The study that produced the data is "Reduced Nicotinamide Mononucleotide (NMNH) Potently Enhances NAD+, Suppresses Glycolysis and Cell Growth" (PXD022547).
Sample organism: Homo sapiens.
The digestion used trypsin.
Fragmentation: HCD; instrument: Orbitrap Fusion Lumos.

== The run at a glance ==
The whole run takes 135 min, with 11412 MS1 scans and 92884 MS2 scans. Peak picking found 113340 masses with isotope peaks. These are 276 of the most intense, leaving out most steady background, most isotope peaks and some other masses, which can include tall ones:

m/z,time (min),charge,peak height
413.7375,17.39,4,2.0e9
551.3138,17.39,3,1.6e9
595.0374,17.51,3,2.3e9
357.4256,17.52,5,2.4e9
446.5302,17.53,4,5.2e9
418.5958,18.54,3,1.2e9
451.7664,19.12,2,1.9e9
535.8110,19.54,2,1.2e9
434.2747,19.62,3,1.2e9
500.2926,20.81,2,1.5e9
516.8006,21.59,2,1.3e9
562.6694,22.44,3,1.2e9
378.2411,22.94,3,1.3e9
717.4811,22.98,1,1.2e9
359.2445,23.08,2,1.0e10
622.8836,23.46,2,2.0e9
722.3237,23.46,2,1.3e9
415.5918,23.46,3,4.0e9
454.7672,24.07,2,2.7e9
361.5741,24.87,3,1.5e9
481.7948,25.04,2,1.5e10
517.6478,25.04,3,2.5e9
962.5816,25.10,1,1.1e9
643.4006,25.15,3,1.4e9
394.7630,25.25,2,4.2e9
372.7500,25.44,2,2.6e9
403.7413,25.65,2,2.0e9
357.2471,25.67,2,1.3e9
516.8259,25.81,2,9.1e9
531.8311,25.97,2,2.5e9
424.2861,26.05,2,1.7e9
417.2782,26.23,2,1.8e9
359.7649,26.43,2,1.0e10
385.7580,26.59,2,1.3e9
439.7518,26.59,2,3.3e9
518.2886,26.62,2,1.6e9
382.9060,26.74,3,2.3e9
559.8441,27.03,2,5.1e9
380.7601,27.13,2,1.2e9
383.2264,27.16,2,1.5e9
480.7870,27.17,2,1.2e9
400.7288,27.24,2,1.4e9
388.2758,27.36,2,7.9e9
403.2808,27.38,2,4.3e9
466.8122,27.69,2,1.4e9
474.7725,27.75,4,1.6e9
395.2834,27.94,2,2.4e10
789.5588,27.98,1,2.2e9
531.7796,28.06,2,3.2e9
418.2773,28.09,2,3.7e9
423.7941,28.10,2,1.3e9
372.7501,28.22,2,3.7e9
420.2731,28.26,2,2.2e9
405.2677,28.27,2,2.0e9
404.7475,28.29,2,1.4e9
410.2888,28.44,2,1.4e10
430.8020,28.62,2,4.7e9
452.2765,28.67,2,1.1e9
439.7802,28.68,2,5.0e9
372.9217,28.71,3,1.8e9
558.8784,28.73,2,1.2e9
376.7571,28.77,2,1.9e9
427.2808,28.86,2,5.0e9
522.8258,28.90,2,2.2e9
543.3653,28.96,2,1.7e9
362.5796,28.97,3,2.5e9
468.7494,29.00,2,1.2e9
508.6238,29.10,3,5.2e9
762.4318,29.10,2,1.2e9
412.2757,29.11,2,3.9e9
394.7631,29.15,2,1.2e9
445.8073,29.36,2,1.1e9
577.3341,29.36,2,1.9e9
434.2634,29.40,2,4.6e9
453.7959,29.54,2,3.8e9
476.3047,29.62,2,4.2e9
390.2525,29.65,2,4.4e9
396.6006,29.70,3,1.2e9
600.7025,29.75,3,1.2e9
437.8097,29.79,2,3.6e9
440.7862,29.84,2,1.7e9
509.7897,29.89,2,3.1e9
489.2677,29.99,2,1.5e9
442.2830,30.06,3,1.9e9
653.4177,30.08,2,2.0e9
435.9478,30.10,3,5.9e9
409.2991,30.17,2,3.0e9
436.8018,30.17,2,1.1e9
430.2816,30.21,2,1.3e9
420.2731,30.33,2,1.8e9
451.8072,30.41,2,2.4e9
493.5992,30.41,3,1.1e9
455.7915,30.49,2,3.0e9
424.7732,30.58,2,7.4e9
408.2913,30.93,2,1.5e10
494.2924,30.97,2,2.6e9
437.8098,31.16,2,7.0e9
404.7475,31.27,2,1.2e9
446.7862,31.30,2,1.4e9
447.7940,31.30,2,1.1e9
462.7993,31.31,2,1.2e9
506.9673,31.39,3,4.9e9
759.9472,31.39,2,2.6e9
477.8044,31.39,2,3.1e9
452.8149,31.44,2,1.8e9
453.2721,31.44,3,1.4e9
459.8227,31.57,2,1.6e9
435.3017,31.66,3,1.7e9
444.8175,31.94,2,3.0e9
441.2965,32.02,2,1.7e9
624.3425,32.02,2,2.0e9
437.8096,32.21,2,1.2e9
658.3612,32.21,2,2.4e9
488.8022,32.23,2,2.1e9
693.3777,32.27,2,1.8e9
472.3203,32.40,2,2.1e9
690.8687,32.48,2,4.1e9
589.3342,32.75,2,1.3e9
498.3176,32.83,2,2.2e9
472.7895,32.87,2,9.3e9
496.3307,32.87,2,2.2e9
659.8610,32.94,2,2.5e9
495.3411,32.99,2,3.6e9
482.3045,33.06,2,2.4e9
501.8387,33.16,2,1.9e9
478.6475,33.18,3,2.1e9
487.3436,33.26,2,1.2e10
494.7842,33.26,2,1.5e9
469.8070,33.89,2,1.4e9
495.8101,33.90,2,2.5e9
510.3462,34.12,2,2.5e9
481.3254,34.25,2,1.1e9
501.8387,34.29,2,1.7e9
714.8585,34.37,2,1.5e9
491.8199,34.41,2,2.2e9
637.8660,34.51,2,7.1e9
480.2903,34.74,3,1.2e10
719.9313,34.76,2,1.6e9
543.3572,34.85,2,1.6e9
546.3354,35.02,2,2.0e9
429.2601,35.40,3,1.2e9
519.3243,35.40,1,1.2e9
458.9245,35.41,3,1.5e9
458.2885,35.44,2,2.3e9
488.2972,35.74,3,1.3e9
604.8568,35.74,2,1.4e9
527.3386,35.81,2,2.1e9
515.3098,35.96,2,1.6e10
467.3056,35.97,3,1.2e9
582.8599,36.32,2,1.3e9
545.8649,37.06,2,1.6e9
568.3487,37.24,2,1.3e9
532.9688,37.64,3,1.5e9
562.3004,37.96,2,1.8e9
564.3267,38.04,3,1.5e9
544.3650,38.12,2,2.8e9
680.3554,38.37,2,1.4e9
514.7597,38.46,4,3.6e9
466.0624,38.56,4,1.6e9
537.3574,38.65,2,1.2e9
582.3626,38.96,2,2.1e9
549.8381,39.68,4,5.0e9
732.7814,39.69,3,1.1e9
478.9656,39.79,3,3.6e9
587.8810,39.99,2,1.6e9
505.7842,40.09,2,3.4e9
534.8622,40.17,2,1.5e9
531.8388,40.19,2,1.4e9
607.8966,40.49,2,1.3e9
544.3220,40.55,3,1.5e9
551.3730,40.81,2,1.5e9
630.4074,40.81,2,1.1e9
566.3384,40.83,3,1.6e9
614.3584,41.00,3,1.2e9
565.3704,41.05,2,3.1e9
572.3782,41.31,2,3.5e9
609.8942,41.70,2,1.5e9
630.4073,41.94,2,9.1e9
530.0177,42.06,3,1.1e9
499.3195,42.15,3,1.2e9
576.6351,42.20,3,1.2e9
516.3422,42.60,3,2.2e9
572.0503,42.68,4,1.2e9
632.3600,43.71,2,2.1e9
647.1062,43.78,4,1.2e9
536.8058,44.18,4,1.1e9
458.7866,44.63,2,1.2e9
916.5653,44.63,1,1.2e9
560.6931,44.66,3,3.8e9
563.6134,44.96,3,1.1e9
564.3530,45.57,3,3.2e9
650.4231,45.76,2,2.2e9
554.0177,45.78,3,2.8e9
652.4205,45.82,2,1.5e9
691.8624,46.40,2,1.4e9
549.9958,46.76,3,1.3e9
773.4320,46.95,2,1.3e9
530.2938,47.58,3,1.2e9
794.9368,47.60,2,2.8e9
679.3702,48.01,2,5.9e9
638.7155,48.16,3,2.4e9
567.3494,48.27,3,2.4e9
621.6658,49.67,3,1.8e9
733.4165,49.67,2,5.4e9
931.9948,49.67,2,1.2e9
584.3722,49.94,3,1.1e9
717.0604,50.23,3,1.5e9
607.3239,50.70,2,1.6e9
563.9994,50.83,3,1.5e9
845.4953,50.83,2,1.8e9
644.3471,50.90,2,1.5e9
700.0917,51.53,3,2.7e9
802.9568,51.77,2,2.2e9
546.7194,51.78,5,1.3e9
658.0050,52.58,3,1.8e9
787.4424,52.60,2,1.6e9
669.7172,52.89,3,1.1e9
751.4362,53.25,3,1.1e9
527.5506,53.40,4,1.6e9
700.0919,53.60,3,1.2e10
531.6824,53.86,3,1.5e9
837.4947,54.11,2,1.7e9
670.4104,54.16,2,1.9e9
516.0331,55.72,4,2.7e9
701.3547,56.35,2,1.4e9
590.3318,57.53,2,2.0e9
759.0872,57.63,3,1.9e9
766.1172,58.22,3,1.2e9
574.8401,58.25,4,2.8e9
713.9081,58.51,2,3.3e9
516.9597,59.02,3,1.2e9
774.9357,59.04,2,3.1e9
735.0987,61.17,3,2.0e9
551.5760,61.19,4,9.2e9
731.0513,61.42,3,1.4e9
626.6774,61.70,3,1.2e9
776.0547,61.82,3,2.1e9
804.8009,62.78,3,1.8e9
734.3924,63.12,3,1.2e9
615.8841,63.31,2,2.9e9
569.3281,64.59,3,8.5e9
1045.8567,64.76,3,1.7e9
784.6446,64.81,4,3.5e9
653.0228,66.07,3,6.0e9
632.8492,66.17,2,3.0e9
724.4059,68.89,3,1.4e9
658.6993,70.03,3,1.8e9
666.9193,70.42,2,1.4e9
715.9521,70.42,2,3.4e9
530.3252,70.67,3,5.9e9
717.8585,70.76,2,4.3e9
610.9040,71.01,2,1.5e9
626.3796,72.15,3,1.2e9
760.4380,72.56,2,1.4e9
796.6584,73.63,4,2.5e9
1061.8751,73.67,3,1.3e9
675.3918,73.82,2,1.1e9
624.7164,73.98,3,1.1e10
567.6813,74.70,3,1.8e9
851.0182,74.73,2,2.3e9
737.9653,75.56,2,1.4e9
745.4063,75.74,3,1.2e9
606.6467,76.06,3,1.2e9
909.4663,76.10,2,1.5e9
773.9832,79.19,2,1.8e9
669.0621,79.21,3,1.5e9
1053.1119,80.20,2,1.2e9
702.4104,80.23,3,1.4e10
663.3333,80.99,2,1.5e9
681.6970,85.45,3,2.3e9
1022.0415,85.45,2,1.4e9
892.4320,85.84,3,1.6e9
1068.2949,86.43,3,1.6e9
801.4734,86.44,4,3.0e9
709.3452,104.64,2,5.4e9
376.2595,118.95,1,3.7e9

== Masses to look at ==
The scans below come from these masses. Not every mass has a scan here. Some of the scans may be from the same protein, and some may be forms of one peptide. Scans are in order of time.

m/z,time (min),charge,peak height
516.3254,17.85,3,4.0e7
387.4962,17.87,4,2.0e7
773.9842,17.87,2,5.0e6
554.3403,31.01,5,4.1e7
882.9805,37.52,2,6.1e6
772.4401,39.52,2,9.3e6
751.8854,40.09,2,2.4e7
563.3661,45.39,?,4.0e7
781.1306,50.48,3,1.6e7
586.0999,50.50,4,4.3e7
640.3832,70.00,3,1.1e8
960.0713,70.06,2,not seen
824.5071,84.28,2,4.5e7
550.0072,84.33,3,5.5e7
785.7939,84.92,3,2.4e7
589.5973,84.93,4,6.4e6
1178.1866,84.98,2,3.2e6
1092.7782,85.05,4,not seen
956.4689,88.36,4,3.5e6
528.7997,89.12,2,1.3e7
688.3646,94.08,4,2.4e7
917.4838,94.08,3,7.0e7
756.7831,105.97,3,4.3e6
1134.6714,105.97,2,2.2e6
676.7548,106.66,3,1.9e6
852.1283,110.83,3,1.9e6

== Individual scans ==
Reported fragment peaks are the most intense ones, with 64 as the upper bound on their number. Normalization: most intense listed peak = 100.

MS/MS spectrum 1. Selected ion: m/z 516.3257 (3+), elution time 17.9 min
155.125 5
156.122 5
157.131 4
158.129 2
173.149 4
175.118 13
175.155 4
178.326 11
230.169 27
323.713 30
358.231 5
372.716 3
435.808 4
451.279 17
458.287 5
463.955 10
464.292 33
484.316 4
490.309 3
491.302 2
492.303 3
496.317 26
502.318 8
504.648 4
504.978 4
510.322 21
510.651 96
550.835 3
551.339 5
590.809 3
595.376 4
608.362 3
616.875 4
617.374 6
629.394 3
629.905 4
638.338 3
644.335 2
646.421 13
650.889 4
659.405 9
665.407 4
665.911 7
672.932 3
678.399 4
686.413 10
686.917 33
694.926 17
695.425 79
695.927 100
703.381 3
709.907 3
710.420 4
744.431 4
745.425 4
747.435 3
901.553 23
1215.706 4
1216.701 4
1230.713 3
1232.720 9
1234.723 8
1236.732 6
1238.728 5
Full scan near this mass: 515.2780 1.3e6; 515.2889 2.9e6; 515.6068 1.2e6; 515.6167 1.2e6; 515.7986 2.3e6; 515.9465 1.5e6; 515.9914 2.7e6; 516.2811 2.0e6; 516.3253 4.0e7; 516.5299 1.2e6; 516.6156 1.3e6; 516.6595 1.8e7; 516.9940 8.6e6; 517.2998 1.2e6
Ranking:
#1 (+229.16)-QK(+229.16)ADK(+229.16)NR: 95%
From: PAT complex subunit CCDC47 (CCDC47, Q96A33)
Fragment matches:
y1: 175.118
whole tag: 230.169
y3++: 323.713
b1: 358.231
y4-NH3++: 372.716
b4++: 451.279
parent-H2O+++: 510.322
parent-NH3+++: 510.651
y6++: 595.376
y3-NH3: 629.394
b5++: 629.905
y3: 646.421
b4: 901.553

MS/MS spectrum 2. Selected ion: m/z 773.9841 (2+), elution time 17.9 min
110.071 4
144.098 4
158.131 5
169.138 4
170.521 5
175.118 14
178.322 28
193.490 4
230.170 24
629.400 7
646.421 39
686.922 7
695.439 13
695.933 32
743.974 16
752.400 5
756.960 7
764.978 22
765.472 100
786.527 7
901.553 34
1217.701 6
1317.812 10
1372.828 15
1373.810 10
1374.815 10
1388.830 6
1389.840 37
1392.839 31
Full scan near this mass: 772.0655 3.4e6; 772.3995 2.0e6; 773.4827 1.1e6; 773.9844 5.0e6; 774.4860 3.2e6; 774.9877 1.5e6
Same neutral mass as scan 1, at another charge and at about the same time. The peaks in common include that scan's b4, y1 and y3.
Ranking:
#1 (+229.16)-QK(+229.16)ADK(+229.16)NR: 55%
#2 something unlisted: 45%
From: PAT complex subunit CCDC47 (CCDC47, Q96A33), if the peptide is right
Fragment matches:
y1: 175.118
whole tag: 230.170
y3-NH3: 629.400
y3: 646.421
b6++: 686.922
parent-H2O++: 764.978
parent-NH3++: 765.472
b3: 786.527
b4: 901.553
b6: 1372.828

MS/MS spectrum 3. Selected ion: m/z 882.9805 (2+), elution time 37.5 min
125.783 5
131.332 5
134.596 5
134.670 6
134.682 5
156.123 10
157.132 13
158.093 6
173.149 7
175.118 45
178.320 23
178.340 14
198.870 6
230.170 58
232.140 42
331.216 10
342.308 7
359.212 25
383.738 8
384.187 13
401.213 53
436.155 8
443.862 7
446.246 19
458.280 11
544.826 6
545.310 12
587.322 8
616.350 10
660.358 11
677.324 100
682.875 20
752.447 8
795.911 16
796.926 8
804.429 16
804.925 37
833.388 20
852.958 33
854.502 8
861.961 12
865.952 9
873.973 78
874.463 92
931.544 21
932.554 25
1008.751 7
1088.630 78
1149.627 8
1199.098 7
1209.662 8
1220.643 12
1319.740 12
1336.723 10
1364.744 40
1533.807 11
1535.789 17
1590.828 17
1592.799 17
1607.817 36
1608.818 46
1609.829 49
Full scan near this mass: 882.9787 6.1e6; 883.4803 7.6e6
Ranking:
#1 (+229.16)-SEVAK(+229.16)DFEPER: 99%
From: Mitochondrial proton/calcium exchanger protein (LETM1, O95202)
Fragment matches:
y1-NH3: 158.093
y1: 175.118
whole tag: 230.170
y3-NH3: 384.187
y3: 401.213
b2: 446.246
b6++: 544.826
b3: 545.310
b4: 616.350
y9++: 660.358
y5: 677.324
b8++: 682.875
b10++: 795.911
parent-H2O++: 873.973
parent-NH3++: 874.463
b6: 1088.630
y8: 1220.643
b8: 1364.744
b10: 1590.828

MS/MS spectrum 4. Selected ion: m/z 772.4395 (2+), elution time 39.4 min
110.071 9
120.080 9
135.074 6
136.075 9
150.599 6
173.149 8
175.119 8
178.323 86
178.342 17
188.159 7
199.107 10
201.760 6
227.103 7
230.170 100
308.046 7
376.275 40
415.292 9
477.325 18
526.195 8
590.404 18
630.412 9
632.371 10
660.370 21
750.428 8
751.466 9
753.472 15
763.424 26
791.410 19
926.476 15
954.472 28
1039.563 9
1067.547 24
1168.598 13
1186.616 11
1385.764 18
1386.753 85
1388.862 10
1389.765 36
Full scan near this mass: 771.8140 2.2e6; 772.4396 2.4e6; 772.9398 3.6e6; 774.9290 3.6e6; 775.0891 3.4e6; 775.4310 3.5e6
Ranking:
#1 K(+229.16)GMNMYLTK(+229.16): 55%
#2 (+229.16)-KGMNMYLTK(+229.16): 40%
From: Puromycin-sensitive aminopeptidase (NPEPPS, P55786) (or a close relative)
Fragment matches (top candidate):
imm(Y): 136.075
whole tag: 230.170
y1: 376.275
b2: 415.292
y2: 477.325
y3: 590.404
a4: 632.371
b4: 660.370
y4: 753.472
b5: 791.410
a6: 926.476
b6: 954.472
a7: 1039.563
b7: 1067.547
b8: 1168.598
y8: 1186.616

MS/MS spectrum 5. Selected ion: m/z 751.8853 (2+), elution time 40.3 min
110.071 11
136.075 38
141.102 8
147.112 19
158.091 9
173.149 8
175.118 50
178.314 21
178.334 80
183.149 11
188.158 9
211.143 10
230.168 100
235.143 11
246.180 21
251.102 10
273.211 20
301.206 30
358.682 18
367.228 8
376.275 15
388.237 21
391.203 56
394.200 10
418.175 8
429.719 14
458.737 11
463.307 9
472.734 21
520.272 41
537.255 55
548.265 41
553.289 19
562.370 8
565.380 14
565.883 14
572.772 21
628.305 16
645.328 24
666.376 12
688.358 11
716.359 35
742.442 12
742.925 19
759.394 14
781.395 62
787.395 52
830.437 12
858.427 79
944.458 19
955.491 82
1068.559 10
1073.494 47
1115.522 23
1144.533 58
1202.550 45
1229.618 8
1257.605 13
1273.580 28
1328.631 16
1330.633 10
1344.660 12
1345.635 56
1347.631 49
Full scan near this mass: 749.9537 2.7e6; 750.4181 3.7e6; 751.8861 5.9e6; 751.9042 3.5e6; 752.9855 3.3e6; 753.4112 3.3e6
Ranking:
#1 (+229.16)-ASC(+57.02)PAAAPLMER: 99%
From: Phosphopantothenoylcysteine decarboxylase (PPCDC, Q96CD2)
Fragment matches:
y1-NH3: 158.091
y1: 175.118
whole tag: 230.168
a1: 273.211
b1: 301.206
b2: 388.237
y7++: 394.200
y3-NH3: 418.175
y8++: 429.719
a3: 520.272
b3: 548.265
y5-NH3: 628.305
b4: 645.328
a5: 688.358
b5: 716.359
a6: 759.394
b6: 787.395
a7: 830.437
b7: 858.427
b8: 955.491
b9: 1068.559
y10: 1115.522
y11: 1202.550
b11: 1328.631

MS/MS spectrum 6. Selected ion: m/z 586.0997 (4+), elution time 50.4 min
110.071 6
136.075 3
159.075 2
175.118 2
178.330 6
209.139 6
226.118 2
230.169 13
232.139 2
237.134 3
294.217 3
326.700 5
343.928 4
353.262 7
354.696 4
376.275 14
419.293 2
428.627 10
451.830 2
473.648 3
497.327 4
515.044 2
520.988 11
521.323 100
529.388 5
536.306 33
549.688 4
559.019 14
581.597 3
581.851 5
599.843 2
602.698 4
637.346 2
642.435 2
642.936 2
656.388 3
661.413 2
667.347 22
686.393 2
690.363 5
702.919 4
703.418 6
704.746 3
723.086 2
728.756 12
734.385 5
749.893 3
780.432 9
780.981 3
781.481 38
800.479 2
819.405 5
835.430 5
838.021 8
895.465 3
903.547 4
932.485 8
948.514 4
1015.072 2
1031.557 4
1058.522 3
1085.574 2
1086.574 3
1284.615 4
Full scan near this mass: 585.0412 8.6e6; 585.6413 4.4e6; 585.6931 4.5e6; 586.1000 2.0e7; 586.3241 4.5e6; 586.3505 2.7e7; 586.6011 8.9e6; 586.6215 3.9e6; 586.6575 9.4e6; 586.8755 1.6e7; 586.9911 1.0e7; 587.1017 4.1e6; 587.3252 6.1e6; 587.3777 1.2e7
Ranking:
#1 (+229.16)-K(+229.16)LK(+229.16)PEYDIMC(+57.02)K(+229.16): 99%
From: Obg-like ATPase 1 (OLA1, Q9NTK5)
Fragment matches:
imm(Y): 136.075
whole tag: 230.169
b1++: 294.217
b3+++: 353.262
y1: 376.275
b5+++: 428.627
b7+++: 521.323
b3++: 529.388
y2: 536.306
b8+++: 559.019
parent-H2O++++: 581.597
parent-H2O++++ 13C: 581.851
b9+++: 602.698
b5++: 642.435
b5++ 13C: 642.936
y3: 667.347
y4: 780.432
b7++: 781.481
b8++: 838.021
y5: 895.465
b9++: 903.547
y6: 1058.522
y8: 1284.615

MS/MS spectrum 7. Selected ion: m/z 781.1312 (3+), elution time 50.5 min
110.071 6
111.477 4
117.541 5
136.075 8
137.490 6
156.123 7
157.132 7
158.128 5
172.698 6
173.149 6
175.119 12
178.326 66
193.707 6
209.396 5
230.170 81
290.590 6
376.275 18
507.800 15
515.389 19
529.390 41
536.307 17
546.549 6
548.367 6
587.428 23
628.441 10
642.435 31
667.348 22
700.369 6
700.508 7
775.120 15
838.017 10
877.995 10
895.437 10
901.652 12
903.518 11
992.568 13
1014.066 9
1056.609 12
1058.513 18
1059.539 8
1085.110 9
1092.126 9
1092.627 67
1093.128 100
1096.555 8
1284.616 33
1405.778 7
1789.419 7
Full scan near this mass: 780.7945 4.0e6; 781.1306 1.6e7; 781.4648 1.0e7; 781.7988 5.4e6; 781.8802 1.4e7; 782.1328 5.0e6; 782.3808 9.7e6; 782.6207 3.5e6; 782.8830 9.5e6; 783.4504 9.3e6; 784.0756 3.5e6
Same neutral mass as scan 6, in a different charge state and at about the same time. Shared peaks include scan 6's b3++, b5++, b8++, y1, y2, y3, y6 and y8.
Ranking:
#1 (+229.16)-K(+229.16)LK(+229.16)PEYDIMC(+57.02)K(+229.16): 99%
From: Obg-like ATPase 1 (OLA1, Q9NTK5)
Fragment matches:
imm(Y): 136.075
whole tag: 230.170
y1: 376.275
b3++: 529.390
y2: 536.307
b1: 587.428
b5++: 642.435
y3: 667.348
b2: 700.508
parent-H2O+++: 775.120
b8++: 838.017
y6: 1058.513
y8: 1284.616

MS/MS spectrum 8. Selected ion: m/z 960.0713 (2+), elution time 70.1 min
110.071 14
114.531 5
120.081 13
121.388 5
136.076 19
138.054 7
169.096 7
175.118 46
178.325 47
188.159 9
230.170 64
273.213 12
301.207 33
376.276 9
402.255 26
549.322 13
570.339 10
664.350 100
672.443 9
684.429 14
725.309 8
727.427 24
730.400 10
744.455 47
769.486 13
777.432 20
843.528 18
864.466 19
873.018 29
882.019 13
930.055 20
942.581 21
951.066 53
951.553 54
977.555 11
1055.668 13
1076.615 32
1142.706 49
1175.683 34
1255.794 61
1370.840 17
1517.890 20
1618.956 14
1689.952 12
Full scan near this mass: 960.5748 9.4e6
Ranking:
#1 (+229.16)-ATFDISLVVPK(+229.16)DR: 99%
From: Puromycin-sensitive aminopeptidase (NPEPPS, P55786) (or a close relative)
Fragment matches:
imm(F): 120.081
y1: 175.118
whole tag: 230.170
a1: 273.213
b1: 301.207
b2: 402.255
b3: 549.322
b4: 664.350
y4-NH3: 727.427
y4: 744.455
b5: 777.432
y5: 843.528
b6: 864.466
b12++: 873.018
y6: 942.581
parent-H2O++: 951.066
parent-NH3++: 951.553
b7: 977.555
y7: 1055.668
b8: 1076.615
y8: 1142.706
b9: 1175.683
y9: 1255.794
y11: 1517.890
y12: 1618.956

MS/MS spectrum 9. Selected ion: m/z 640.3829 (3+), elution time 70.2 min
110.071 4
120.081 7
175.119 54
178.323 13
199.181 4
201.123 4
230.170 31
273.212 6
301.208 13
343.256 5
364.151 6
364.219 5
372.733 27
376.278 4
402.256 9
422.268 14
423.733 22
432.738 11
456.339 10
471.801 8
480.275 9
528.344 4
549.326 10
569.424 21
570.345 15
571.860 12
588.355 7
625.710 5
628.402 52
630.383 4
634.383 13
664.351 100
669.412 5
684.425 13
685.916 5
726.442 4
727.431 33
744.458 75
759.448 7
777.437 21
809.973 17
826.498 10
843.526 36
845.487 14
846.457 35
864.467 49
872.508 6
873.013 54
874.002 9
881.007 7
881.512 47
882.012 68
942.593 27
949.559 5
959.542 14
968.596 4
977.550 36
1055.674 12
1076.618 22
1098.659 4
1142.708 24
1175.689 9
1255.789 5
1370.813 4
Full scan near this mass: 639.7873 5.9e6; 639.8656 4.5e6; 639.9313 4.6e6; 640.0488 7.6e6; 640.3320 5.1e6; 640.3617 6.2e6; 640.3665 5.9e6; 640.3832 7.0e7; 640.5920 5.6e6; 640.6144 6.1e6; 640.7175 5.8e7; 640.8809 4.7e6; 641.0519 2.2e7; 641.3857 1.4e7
The same neutral mass as scan 8, at another charge and at about the same time. The peaks in common include scan 8's b12++, y1, y4, y5, y6, y7, y8 and y9.
Ranking:
#1 (+229.16)-ATFDISLVVPK(+229.16)DR: 99%
From: Puromycin-sensitive aminopeptidase (NPEPPS, P55786) (or a close relative)
Fragment matches:
imm(F): 120.081
y1: 175.119
int. IS: 201.123
whole tag: 230.170
a1: 273.212
b1: 301.208
int. TFD: 364.151
y4-NH3++: 364.219
y4++: 372.733
b2: 402.256
y5++: 422.268
y6++: 471.801
y7++: 528.344
b3: 549.326
int. PK(+229.16)D: 570.345
y8++: 571.860
y9++: 628.402
y3-NH3: 630.383
parent-H2O+++: 634.383
b4: 664.351
int. VPK(+229.16)D: 669.412
y10++: 685.916
y4-H2O: 726.442
y4-NH3: 727.431
y4: 744.458
y11++: 759.448
b5: 777.437
y12++: 809.973
y5-NH3: 826.498
y5: 843.526
b6-H2O: 846.457
b6: 864.467
b12++: 873.013
y6: 942.593
a7: 949.559
b7-H2O: 959.542
b7: 977.550
y7: 1055.674
b8: 1076.618
y8: 1142.708
b9: 1175.689
y9: 1255.789
y10: 1370.813

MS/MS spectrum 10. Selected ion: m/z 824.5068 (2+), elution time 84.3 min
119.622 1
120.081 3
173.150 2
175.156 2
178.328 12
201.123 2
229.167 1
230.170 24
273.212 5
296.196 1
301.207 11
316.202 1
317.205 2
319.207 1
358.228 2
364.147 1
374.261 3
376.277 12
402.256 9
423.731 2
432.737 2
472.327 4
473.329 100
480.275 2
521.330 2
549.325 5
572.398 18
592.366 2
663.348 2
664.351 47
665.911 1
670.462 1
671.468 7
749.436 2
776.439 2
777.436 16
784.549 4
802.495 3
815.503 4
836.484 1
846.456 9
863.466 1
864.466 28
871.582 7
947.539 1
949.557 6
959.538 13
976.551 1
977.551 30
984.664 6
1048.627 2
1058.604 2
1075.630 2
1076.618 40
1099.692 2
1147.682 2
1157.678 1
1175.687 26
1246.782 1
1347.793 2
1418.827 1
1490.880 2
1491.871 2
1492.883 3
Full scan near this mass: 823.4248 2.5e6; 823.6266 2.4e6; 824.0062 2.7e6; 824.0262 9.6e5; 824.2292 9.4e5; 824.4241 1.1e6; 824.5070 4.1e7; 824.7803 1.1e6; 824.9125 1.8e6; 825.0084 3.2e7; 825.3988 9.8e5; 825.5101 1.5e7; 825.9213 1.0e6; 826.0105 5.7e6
Compared with scan 9, the neutral mass is about 271.13 Da lighter. Recurring here: that scan's b2, b3, b4, b5, b6, b7, b8 and b9. Moved by the same mass: scan 9's y4 to 473.329 (y2 here), y5 to 572.398 (y3 here), y6 to 671.468 (y4 here), y7 to 784.549 (y5 here), y8 to 871.582 (y6 here).
Ranking:
#1 (+229.16)-ATFDISLVVPK(+229.16): 99%
From: Puromycin-sensitive aminopeptidase (NPEPPS, P55786) (or a close relative)
Fragment matches:
imm(F): 120.081
int. IS: 201.123
whole tag: 230.170
a1: 273.212
int. VVP: 296.196
b1: 301.207
a2: 374.261
y1: 376.277
b2: 402.256
y2: 473.329
a3: 521.330
b3: 549.325
y3: 572.398
b4: 664.351
y4: 671.468
a5: 749.436
b5: 777.436
y5: 784.549
parent-H2O++: 815.503
b6-H2O: 846.456
b6: 864.466
y6: 871.582
a7: 949.557
b7-H2O: 959.538
b7: 977.551
y7: 984.664
a8: 1048.627
b8-H2O: 1058.604
b8: 1076.618
y8: 1099.692
b9-H2O: 1157.678
b9: 1175.687

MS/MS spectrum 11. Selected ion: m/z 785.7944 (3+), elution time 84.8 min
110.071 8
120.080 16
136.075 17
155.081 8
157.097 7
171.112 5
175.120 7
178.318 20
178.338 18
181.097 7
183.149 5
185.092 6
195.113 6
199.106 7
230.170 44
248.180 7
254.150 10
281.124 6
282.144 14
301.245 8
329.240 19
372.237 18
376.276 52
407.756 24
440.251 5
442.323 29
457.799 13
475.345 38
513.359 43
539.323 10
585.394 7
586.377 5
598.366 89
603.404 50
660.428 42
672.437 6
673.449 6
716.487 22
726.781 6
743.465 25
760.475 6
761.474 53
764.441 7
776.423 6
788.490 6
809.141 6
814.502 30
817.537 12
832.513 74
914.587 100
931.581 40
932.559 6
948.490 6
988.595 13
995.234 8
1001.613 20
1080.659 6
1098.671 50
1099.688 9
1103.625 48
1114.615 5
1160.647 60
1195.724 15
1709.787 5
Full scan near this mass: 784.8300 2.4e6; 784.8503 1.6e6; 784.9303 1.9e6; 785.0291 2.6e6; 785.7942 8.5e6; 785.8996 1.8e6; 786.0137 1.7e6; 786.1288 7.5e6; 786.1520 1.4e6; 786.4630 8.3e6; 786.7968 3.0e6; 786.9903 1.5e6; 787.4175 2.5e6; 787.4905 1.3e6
Ranking:
#1 (+229.16)-VLAFTAVGDGPPSPTIQVK(+229.16): 99%
From: Receptor-type tyrosine-protein phosphatase F (PTPRF, P10586)
Fragment matches:
imm(F): 120.080
int. GP: 155.081
int. VG: 157.097
int. AV: 171.112
int. PT-H2O: 181.097
int. PS: 185.092
int. PP: 195.113
int. PT: 199.106
whole tag: 230.170
int. PPS: 282.144
a1: 301.245
b1: 329.240
y1: 376.276
int. PTIQ: 440.251
b2: 442.323
y6++: 457.799
y2: 475.345
b3: 513.359
int. PTIQV: 539.323
y3-H2O: 585.394
y3-NH3: 586.377
y9++: 598.366
y3: 603.404
b4: 660.428
y4: 716.487
b5-H2O: 743.465
b5: 761.474
b6-H2O: 814.502
y5: 817.537
b6: 832.513
y6: 914.587
b7: 931.581
b8: 988.595
y7: 1001.613
y8-H2O: 1080.659
y8: 1098.671
b9: 1103.625
b10: 1160.647
y9: 1195.724

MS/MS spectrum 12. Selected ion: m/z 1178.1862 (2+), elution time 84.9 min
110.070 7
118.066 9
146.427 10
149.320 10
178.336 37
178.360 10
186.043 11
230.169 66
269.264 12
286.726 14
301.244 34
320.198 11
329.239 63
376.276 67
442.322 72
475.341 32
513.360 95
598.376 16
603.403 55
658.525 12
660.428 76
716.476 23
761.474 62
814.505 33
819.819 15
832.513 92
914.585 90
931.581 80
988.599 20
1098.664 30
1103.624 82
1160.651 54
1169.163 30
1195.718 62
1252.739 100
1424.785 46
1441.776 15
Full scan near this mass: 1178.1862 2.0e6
Same neutral mass as scan 11, in a different charge state and at about the same time. Shared peaks include scan 11's b10, y1, y2, y3, y4, y6, y8 and y9.
Ranking:
#1 (+229.16)-VLAFTAVGDGPPSPTIQVK(+229.16): 99%
From: Receptor-type tyrosine-protein phosphatase F (PTPRF, P10586)
Fragment matches:
whole tag: 230.169
a1: 301.244
b1: 329.239
y1: 376.276
b2: 442.322
y2: 475.341
b3: 513.360
y3: 603.403
b4: 660.428
y4: 716.476
b5: 761.474
b6-H2O: 814.505
b6: 832.513
y6: 914.585
b7: 931.581
b8: 988.599
y8: 1098.664
b9: 1103.624
b10: 1160.651
parent-H2O++: 1169.163
y9: 1195.718
y10: 1252.739
y12: 1424.785
b13: 1441.776

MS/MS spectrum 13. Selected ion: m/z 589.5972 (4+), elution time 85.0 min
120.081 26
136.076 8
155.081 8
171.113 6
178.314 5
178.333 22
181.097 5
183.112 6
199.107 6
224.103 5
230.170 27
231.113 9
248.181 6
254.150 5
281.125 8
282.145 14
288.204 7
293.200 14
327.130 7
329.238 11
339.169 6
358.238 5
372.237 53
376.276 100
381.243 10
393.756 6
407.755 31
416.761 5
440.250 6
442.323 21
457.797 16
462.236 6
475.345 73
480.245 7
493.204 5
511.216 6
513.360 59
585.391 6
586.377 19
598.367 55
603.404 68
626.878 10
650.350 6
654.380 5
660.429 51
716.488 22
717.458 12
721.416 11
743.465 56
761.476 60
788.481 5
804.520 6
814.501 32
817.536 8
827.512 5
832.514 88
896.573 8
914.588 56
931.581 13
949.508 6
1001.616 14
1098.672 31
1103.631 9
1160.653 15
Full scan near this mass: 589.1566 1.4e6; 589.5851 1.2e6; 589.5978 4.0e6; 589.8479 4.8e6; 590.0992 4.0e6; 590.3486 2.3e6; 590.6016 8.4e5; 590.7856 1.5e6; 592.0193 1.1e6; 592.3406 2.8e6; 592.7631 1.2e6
The same neutral mass as scan 11, at another charge and at about the same time. Recurring here: that scan's y3, y4, y5, y6, y6++, y7, y8 and y9++.
Ranking:
#1 (+229.16)-VLAFTAVGDGPPSPTIQVK(+229.16): 99%
From: Receptor-type tyrosine-protein phosphatase F (PTPRF, P10586)
Fragment matches:
imm(F): 120.081
int. GP: 155.081
int. AV: 171.113
int. PT-H2O: 181.097
int. PT: 199.107
whole tag: 230.170
int. PPS: 282.145
int. GDGP: 327.130
b1: 329.238
int. GPPS: 339.169
y1: 376.276
int. PTIQ: 440.250
b2: 442.323
y6++: 457.797
y2: 475.345
int. PPSPT: 480.245
b3: 513.360
y3-H2O: 585.391
y3-NH3: 586.377
y9++: 598.367
y3: 603.404
y10++: 626.878
b4: 660.429
y4: 716.488
b5-H2O: 743.465
b5: 761.476
a6: 804.520
b6-H2O: 814.501
y5: 817.536
b6: 832.514
y6-H2O: 896.573
y6: 914.588
b7: 931.581
y7: 1001.616
y8: 1098.672
b9: 1103.631
b10: 1160.653

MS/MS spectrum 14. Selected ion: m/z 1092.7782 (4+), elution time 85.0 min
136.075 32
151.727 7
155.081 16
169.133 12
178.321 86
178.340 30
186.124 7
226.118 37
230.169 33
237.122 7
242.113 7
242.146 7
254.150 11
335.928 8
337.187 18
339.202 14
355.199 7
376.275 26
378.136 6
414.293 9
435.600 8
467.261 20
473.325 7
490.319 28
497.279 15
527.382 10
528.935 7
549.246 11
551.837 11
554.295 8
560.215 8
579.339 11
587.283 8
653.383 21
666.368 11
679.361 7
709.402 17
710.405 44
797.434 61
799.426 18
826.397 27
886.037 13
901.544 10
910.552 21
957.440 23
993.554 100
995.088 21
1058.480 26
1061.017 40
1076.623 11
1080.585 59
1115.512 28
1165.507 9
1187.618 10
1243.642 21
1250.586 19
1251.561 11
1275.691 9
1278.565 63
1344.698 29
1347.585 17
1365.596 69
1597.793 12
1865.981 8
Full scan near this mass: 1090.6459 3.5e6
Ranking:
#1 (+229.16)-FTTSC(+57.02)MTGYSPQLQGLSSGGSGSYSPGVTYSPVSGYNK(+229.16): 90%
From: Transmembrane protein 209 (TMEM209, Q96SK2)
Fragment matches:
imm(Y): 136.075
int. PG: 155.081
int. PQ: 226.118
whole tag: 230.169
int. SPG: 242.113
int. PGV: 254.150
int. PQL: 339.202
int. PGVT: 355.199
y1: 376.275
int. PQLQ: 467.261
y2: 490.319
y7++: 497.279
b3: 579.339
y3: 653.383
b4: 666.368
y4: 710.405
y5: 797.434
y13++: 799.426
b5: 826.397
b6: 957.440
y7: 993.554
b7: 1058.480
y8: 1080.585
b8: 1115.512
y9: 1243.642
b9: 1278.565
y10: 1344.698
b10-H2O: 1347.585
b10: 1365.596

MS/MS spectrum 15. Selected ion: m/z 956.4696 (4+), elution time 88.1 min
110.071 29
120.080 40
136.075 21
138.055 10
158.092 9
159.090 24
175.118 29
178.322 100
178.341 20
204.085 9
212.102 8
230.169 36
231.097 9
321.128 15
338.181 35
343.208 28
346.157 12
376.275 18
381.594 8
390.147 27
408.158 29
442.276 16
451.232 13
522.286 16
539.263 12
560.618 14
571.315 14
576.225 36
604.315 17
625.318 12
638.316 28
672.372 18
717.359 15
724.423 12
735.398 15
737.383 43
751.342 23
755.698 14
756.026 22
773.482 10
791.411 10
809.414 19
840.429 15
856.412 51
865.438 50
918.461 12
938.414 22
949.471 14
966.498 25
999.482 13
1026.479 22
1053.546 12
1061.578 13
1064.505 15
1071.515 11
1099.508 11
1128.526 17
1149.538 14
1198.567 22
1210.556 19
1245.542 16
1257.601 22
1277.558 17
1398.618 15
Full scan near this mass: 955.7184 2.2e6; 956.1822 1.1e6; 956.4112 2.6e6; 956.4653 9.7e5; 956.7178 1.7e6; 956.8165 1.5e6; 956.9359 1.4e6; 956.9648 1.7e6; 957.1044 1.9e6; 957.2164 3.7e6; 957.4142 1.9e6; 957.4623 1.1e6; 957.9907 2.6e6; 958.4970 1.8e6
Ranking:
#1 (+229.16)-NYMVQTEDQYVFIHEALLEAATC(+57.02)GHTEVPAR selected as M+1: 99%
From: Receptor-type tyrosine-protein phosphatase F (PTPRF, P10586)
Fragment matches:
imm(H): 110.071
imm(F): 120.080
imm(Y): 136.075
y1-NH3: 158.092
y1: 175.118
whole tag: 230.169
y3: 343.208
y4: 442.276
int. IHEA: 451.232
y5: 571.315
b3: 638.316
y6: 672.372
b4: 737.383
y7-H2O: 791.411
y7: 809.414
b5: 865.438
b6-NH3: 949.471
b6: 966.498
b14++: 999.482
y9: 1026.479
b16++: 1099.508
y11: 1198.567
b8: 1210.556
y13: 1398.618

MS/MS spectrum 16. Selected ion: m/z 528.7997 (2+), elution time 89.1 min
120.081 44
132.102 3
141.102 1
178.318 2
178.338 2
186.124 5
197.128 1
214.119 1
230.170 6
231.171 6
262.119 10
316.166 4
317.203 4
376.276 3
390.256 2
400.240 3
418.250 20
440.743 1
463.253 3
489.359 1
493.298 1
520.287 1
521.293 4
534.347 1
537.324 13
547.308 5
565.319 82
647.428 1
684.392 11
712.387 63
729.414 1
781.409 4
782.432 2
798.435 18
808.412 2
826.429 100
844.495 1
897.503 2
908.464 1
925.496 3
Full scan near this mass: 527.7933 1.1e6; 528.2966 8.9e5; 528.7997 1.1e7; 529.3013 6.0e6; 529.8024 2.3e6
Ranking:
#1 (+229.16)-STFFNVL: 99%
From: Obg-like ATPase 1 (OLA1, Q9NTK5)
Fragment matches:
imm(F): 120.081
y1: 132.102
int. NV-CO: 186.124
int. NV: 214.119
whole tag: 230.170
y2: 231.171
int. FN: 262.119
b1: 317.203
a2: 390.256
b2-H2O: 400.240
b2: 418.250
parent-NH3++: 520.287
a3: 537.324
b3-H2O: 547.308
b3: 565.319
a4: 684.392
b4: 712.387
a5: 798.435
b5-H2O: 808.412
b5: 826.429
a6: 897.503
b6-NH3: 908.464
b6: 925.496

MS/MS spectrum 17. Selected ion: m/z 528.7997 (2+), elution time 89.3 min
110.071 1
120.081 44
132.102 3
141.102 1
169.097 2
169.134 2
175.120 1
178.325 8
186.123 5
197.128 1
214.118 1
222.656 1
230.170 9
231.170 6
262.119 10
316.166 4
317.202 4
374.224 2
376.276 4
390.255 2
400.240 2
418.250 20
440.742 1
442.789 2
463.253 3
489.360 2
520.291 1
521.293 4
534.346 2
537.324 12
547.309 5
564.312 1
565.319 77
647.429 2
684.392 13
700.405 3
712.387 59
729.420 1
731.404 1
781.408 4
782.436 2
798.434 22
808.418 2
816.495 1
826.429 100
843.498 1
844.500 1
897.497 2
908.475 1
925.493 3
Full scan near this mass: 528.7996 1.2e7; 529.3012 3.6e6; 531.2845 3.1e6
Same precursor as scan 16 and at about the same time. Shared peaks include that scan's b1, b2, b3, b4, b5, b6, y1 and y2.
Ranking:
#1 (+229.16)-STFFNVL: 99%
From: Obg-like ATPase 1 (OLA1, Q9NTK5)
Fragment matches:
imm(F): 120.081
y1: 132.102
int. NV-CO: 186.123
int. NV: 214.118
whole tag: 230.170
y2: 231.170
int. FN: 262.119
b1: 317.202
a2: 390.255
b2-H2O: 400.240
b2: 418.250
parent-NH3++: 520.291
a3: 537.324
b3-H2O: 547.309
b3: 565.319
a4: 684.392
b4: 712.387
a5: 798.434
b5-H2O: 808.418
b5: 826.429
a6: 897.497
b6-NH3: 908.475
b6: 925.493

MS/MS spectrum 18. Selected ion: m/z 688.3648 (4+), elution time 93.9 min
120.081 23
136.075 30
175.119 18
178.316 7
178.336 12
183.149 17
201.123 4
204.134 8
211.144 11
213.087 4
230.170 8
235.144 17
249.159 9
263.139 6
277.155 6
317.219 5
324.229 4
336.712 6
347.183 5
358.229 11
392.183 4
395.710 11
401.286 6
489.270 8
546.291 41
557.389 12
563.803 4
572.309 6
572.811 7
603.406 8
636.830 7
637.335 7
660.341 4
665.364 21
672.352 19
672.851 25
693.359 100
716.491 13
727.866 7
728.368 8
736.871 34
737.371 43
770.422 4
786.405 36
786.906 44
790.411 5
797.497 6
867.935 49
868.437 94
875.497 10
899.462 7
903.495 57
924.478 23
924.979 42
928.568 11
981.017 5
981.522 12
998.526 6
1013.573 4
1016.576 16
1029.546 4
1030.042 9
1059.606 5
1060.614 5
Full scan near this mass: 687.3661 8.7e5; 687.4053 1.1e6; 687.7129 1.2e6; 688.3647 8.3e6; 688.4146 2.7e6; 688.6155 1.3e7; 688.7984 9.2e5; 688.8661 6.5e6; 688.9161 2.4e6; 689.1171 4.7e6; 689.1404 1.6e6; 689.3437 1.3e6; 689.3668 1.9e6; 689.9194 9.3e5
Ranking:
#1 (+229.16)-QMGFPLIYVEAEQVEDDRLLR: 99%
From: Puromycin-sensitive aminopeptidase (NPEPPS, P55786)
Fragment matches:
imm(F): 120.081
imm(Y): 136.075
y1: 175.119
int. PL-CO: 183.149
int. PL: 211.144
whole tag: 230.170
int. YV-CO: 235.144
int. IY-CO: 249.159
int. YV: 263.139
int. IY: 277.155
int. PLI: 324.229
y5++: 336.712
b1: 358.229
int. YVE: 392.183
y3: 401.286
b2: 489.270
b3: 546.291
y4: 557.389
y9++: 572.309
y9++ 13C: 572.811
y10++: 636.830
y10++ 13C: 637.335
a4: 665.364
y11++: 672.352
y11++ 13C: 672.851
b4: 693.359
y12-H2O++: 727.866
y12-H2O++ 13C: 728.368
y12++: 736.871
y12++ 13C: 737.371
y6-NH3: 770.422
y13++: 786.405
y13++ 13C: 786.906
b5: 790.411
y14++: 867.935
y14++ 13C: 868.437
a6: 875.497
y7-NH3: 899.462
b6: 903.495
y15++: 924.478
y15++ 13C: 924.979
y16++: 981.017
y8-NH3: 998.526
b7: 1016.576
y17++: 1029.546
y17++ 13C: 1030.042

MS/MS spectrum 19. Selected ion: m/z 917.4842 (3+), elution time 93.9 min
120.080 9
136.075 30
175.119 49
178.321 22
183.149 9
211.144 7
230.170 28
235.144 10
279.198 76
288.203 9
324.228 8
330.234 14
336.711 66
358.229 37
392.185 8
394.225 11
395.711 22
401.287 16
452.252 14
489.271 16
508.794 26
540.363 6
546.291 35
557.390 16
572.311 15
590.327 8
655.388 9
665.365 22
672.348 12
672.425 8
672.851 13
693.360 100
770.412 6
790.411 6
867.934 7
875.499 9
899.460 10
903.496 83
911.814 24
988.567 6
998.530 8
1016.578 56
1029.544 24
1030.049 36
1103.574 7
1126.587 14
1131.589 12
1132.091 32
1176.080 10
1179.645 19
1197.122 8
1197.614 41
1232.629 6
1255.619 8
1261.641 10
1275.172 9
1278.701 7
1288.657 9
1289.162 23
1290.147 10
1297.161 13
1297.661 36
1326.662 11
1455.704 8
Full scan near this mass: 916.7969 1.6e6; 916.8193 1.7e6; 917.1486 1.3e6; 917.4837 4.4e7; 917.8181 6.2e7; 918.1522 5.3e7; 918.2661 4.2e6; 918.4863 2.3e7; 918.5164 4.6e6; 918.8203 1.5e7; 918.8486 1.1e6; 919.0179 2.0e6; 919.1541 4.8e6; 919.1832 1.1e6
The same neutral mass as scan 18, in a different charge state and at about the same time. The peaks in common include that scan's y1, y3, y4, y5++, y9++, y11++, y14++ and y17++.
Ranking:
#1 (+229.16)-QMGFPLIYVEAEQVEDDRLLR: 99%
From: Puromycin-sensitive aminopeptidase (NPEPPS, P55786)
Fragment matches:
imm(F): 120.080
imm(Y): 136.075
y1: 175.119
int. PL-CO: 183.149
int. PL: 211.144
whole tag: 230.170
y4++: 279.198
y2: 288.203
int. PLI: 324.228
a1: 330.234
y5++: 336.711
b1: 358.229
int. YVE: 392.185
y6++: 394.225
y3: 401.287
b2: 489.271
y4-NH3: 540.363
b3: 546.291
y4: 557.390
y9++: 572.311
y5-NH3: 655.388
a4: 665.365
y11++: 672.348
y11++ 13C: 672.851
b4: 693.360
y6-NH3: 770.412
b5: 790.411
y14++: 867.934
a6: 875.499
y7-NH3: 899.460
b6: 903.496
parent-NH3+++: 911.814
y8-NH3: 998.530
b7: 1016.578
y17++: 1029.544
y17++ 13C: 1030.049
y9-NH3: 1126.587
y19++: 1131.589
b8: 1179.645
y20++: 1197.122
y10-NH3: 1255.619
b9: 1278.701
b20++: 1288.657
b20++ 13C: 1289.162
y11-NH3: 1326.662
y12-NH3: 1455.704

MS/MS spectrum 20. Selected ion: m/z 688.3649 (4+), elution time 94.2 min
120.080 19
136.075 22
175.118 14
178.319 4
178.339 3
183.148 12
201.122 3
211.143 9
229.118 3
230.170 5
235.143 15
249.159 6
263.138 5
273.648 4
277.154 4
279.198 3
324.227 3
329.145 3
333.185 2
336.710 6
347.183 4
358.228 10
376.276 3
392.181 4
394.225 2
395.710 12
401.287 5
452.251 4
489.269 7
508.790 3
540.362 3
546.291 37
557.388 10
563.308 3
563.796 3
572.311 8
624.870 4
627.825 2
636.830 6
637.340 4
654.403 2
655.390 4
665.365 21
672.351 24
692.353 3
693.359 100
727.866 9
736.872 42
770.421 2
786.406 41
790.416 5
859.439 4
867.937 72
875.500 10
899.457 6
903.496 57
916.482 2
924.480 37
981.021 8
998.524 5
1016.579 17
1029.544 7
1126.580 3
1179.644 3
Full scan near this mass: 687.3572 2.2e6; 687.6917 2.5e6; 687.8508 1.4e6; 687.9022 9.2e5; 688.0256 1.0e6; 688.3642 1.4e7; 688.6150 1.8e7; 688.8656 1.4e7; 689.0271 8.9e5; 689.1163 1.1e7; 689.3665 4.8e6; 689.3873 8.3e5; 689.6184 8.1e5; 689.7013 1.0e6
Same neutral mass as scan 19, in a different charge state and at about the same time. Shared peaks include that scan's y4, y4++, y5++, y6++, y9++, y11++, y14++ and y17++.
Ranking:
#1 (+229.16)-QMGFPLIYVEAEQVEDDRLLR: 99%
From: Puromycin-sensitive aminopeptidase (NPEPPS, P55786)
Fragment matches:
imm(F): 120.080
imm(Y): 136.075
y1: 175.118
int. PL-CO: 183.148
int. VE-CO: 201.122
int. PL: 211.143
int. VE: 229.118
whole tag: 230.170
int. YV-CO: 235.143
int. IY-CO: 249.159
int. YV: 263.138
int. IY: 277.154
y4++: 279.198
int. PLI: 324.227
int. AEQ: 329.145
y5++: 336.710
b1: 358.228
int. YVE: 392.181
y6++: 394.225
y3: 401.287
b2: 489.269
y4-NH3: 540.362
b3: 546.291
y4: 557.388
y9-H2O++: 563.308
y9-NH3++: 563.796
y9++: 572.311
y10-H2O++: 627.825
y10++: 636.830
y5-H2O: 654.403
y5-NH3: 655.390
a4: 665.365
y11++: 672.351
b4: 693.359
y12-H2O++: 727.866
y12++: 736.872
y6-NH3: 770.421
y13++: 786.406
b5: 790.416
y14++: 867.937
a6: 875.500
y7-NH3: 899.457
b6: 903.496
y7: 916.482
y15++: 924.480
y16++: 981.021
y8-NH3: 998.524
b7: 1016.579
y17++: 1029.544
y9-NH3: 1126.580
b8: 1179.644

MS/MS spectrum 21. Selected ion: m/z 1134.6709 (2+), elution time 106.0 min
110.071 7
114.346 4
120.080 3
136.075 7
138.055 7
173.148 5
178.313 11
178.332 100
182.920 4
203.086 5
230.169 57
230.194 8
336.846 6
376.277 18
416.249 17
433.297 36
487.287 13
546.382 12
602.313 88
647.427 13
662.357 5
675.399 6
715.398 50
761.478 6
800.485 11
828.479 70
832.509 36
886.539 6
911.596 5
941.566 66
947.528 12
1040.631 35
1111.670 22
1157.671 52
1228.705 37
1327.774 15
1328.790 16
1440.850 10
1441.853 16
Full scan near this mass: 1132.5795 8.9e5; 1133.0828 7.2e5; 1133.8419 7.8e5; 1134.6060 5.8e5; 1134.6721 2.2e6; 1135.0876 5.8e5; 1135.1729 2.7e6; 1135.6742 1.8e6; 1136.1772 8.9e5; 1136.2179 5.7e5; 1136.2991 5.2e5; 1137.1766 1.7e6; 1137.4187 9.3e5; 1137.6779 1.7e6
Ranking:
#1 (+229.16)-WADLLLVAPLDANTLGK(+229.16): 99%
From: Phosphopantothenoylcysteine decarboxylase (PPCDC, Q96CD2)
Fragment matches:
whole tag: 230.169
y1: 376.277
b1: 416.249
y2: 433.297
b2: 487.287
y3: 546.382
b3: 602.313
y4: 647.427
b4: 715.398
y5: 761.478
a5: 800.485
b5: 828.479
y6: 832.509
b6: 941.566
y7: 947.528
b7: 1040.631
b8: 1111.670
y9: 1157.671
y10: 1228.705
y11: 1327.774
y12: 1440.850
y12 13C: 1441.853

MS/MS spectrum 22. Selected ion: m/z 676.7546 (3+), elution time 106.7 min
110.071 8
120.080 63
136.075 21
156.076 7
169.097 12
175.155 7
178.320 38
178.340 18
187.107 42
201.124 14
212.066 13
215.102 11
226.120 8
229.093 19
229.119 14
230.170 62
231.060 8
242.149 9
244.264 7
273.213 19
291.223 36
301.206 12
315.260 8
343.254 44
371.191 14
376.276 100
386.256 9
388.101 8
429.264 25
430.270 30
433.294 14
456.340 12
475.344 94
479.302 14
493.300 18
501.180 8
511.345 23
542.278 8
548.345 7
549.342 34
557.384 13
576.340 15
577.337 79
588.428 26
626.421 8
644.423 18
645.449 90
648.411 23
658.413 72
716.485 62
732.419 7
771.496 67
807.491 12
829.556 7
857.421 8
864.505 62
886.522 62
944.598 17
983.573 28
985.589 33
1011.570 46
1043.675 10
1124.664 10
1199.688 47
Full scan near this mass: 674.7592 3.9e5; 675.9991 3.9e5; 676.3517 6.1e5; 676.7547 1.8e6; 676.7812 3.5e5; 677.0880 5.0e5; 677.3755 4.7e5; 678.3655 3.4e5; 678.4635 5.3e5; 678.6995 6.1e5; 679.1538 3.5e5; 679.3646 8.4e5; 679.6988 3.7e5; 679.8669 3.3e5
Ranking:
#1 (+229.16)-IPAFLN(+0.98)VVDIAGLVK(+229.16): 99%
From: Obg-like ATPase 1 (OLA1, Q9NTK5)
Fragment matches:
imm(F): 120.080
int. PA: 169.097
int. N(+0.98)V-CO: 187.107
int. LN(+0.98)-CO: 201.124
int. N(+0.98)V: 215.102
int. LN(+0.98): 229.119
whole tag: 230.170
int. IAG: 242.149
a1: 315.260
b1: 343.254
y1: 376.276
y2: 475.344
b3: 511.345
y3: 588.428
y4: 645.449
b4: 658.413
y5: 716.485
b5: 771.496
b6: 886.522
y7: 944.598
b7: 985.589
y8: 1043.675
b9: 1199.688

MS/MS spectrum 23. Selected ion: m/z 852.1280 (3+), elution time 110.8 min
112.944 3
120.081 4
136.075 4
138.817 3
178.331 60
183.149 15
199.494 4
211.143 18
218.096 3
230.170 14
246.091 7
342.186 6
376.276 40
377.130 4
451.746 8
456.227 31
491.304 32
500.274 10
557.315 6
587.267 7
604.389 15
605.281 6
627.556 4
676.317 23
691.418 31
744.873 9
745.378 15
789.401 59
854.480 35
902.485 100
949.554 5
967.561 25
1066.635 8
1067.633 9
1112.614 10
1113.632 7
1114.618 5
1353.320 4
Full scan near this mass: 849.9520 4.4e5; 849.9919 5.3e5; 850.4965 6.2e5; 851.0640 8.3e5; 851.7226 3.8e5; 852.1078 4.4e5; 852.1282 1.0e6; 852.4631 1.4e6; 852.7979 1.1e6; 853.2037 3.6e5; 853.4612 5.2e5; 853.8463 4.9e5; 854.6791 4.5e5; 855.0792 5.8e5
Ranking:
#1 (+229.16)-DMEALLPLMNMVIYSIDK(+229.16): 99%
From: PAT complex subunit CCDC47 (CCDC47, Q96A33)
Fragment matches:
imm(Y): 136.075
int. LP-CO: 183.149
int. LP: 211.143
int. MN-CO: 218.096
whole tag: 230.170
int. MN: 246.091
int. PLM: 342.186
y1: 376.276
int. MNM: 377.130
int. PLMN: 456.227
y2: 491.304
b3-H2O: 587.267
y3: 604.389
b3: 605.281
b4: 676.317
y4: 691.418
b5: 789.401
y5: 854.480
b6: 902.485
y6-H2O: 949.554
y6: 967.561
y7: 1066.635
y7 13C: 1067.633
b8: 1112.614

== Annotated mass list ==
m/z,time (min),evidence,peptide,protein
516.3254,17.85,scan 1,(+229.16)-QK(+229.16)ADK(+229.16)NR,CCDC47
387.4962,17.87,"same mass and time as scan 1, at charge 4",(+229.16)-QK(+229.16)ADK(+229.16)NR,CCDC47
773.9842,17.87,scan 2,(+229.16)-QK(+229.16)ADK(+229.16)NR (uncertain),"CCDC47, if the peptide is right"
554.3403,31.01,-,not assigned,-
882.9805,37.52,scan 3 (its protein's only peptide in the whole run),(+229.16)-SEVAK(+229.16)DFEPER,LETM1 (rests on one peptide)
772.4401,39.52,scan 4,K(+229.16)GMNMYLTK(+229.16) (site uncertain),NPEPPS (or a close relative)
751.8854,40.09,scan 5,(+229.16)-ASC(+57.02)PAAAPLMER,PPCDC
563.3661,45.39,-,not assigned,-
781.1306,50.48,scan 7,(+229.16)-K(+229.16)LK(+229.16)PEYDIMC(+57.02)K(+229.16),OLA1
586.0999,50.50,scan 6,(+229.16)-K(+229.16)LK(+229.16)PEYDIMC(+57.02)K(+229.16),OLA1
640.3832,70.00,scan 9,(+229.16)-ATFDISLVVPK(+229.16)DR,NPEPPS (or a close relative)
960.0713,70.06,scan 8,(+229.16)-ATFDISLVVPK(+229.16)DR,NPEPPS (or a close relative)
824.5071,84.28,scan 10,(+229.16)-ATFDISLVVPK(+229.16),NPEPPS (or a close relative)
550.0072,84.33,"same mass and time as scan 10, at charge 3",(+229.16)-ATFDISLVVPK(+229.16),NPEPPS (or a close relative)
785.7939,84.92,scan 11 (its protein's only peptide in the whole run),(+229.16)-VLAFTAVGDGPPSPTIQVK(+229.16),PTPRF (rests on one peptide)
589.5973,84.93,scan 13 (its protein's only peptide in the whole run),(+229.16)-VLAFTAVGDGPPSPTIQVK(+229.16),PTPRF (rests on one peptide)
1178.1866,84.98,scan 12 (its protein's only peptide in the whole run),(+229.16)-VLAFTAVGDGPPSPTIQVK(+229.16),PTPRF (rests on one peptide)
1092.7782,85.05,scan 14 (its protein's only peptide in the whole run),(+229.16)-FTTSC(+57.02)MTGYSPQLQGLSSGGSGSYSPGVTYSPVSGYNK(+229.16),TMEM209 (rests on one peptide)
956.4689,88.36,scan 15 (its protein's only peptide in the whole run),(+229.16)-NYMVQTEDQYVFIHEALLEAATC(+57.02)GHTEVPAR selected as M+1,PTPRF (rests on one peptide)
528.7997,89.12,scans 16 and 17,(+229.16)-STFFNVL,OLA1
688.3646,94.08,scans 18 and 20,(+229.16)-QMGFPLIYVEAEQVEDDRLLR,NPEPPS
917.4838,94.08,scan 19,(+229.16)-QMGFPLIYVEAEQVEDDRLLR,NPEPPS
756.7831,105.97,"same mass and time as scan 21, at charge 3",(+229.16)-WADLLLVAPLDANTLGK(+229.16),PPCDC
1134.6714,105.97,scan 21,(+229.16)-WADLLLVAPLDANTLGK(+229.16),PPCDC
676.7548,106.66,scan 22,(+229.16)-IPAFLN(+0.98)VVDIAGLVK(+229.16),OLA1
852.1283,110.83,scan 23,(+229.16)-DMEALLPLMNMVIYSIDK(+229.16),CCDC47

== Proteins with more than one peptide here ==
- Scans 1 and 23: 2 peptides of PAT complex subunit CCDC47 (CCDC47, Q96A33). These scans cover residues 375-392 and 404-410 of its 483 residues. Scan 2 may belong here too.
- Scans 4, 8, 9, 10, 18, 19 and 20: 4 peptides of Puromycin-sensitive aminopeptidase (NPEPPS, P55786). These scans cover residues 198-210, 459-467 and 500-520 of its 919 residues. 3 of the peptides could also come from a close relative.
- Scans 5 and 21: 2 peptides of Phosphopantothenoylcysteine decarboxylase (PPCDC, Q96CD2). These scans cover residues 5-16 and 94-110 of its 204 residues.
- Scans 6, 7, 16, 17 and 22: 3 peptides of Obg-like ATPase 1 (OLA1, Q9NTK5). These scans cover residues 36-42, 84-98 and 178-188 of its 396 residues.
- Scans 11, 12, 13 and 15: 2 peptides of Receptor-type tyrosine-protein phosphatase F (PTPRF, P10586). These scans cover residues 488-506 and 1588-1618 of its 1907 residues.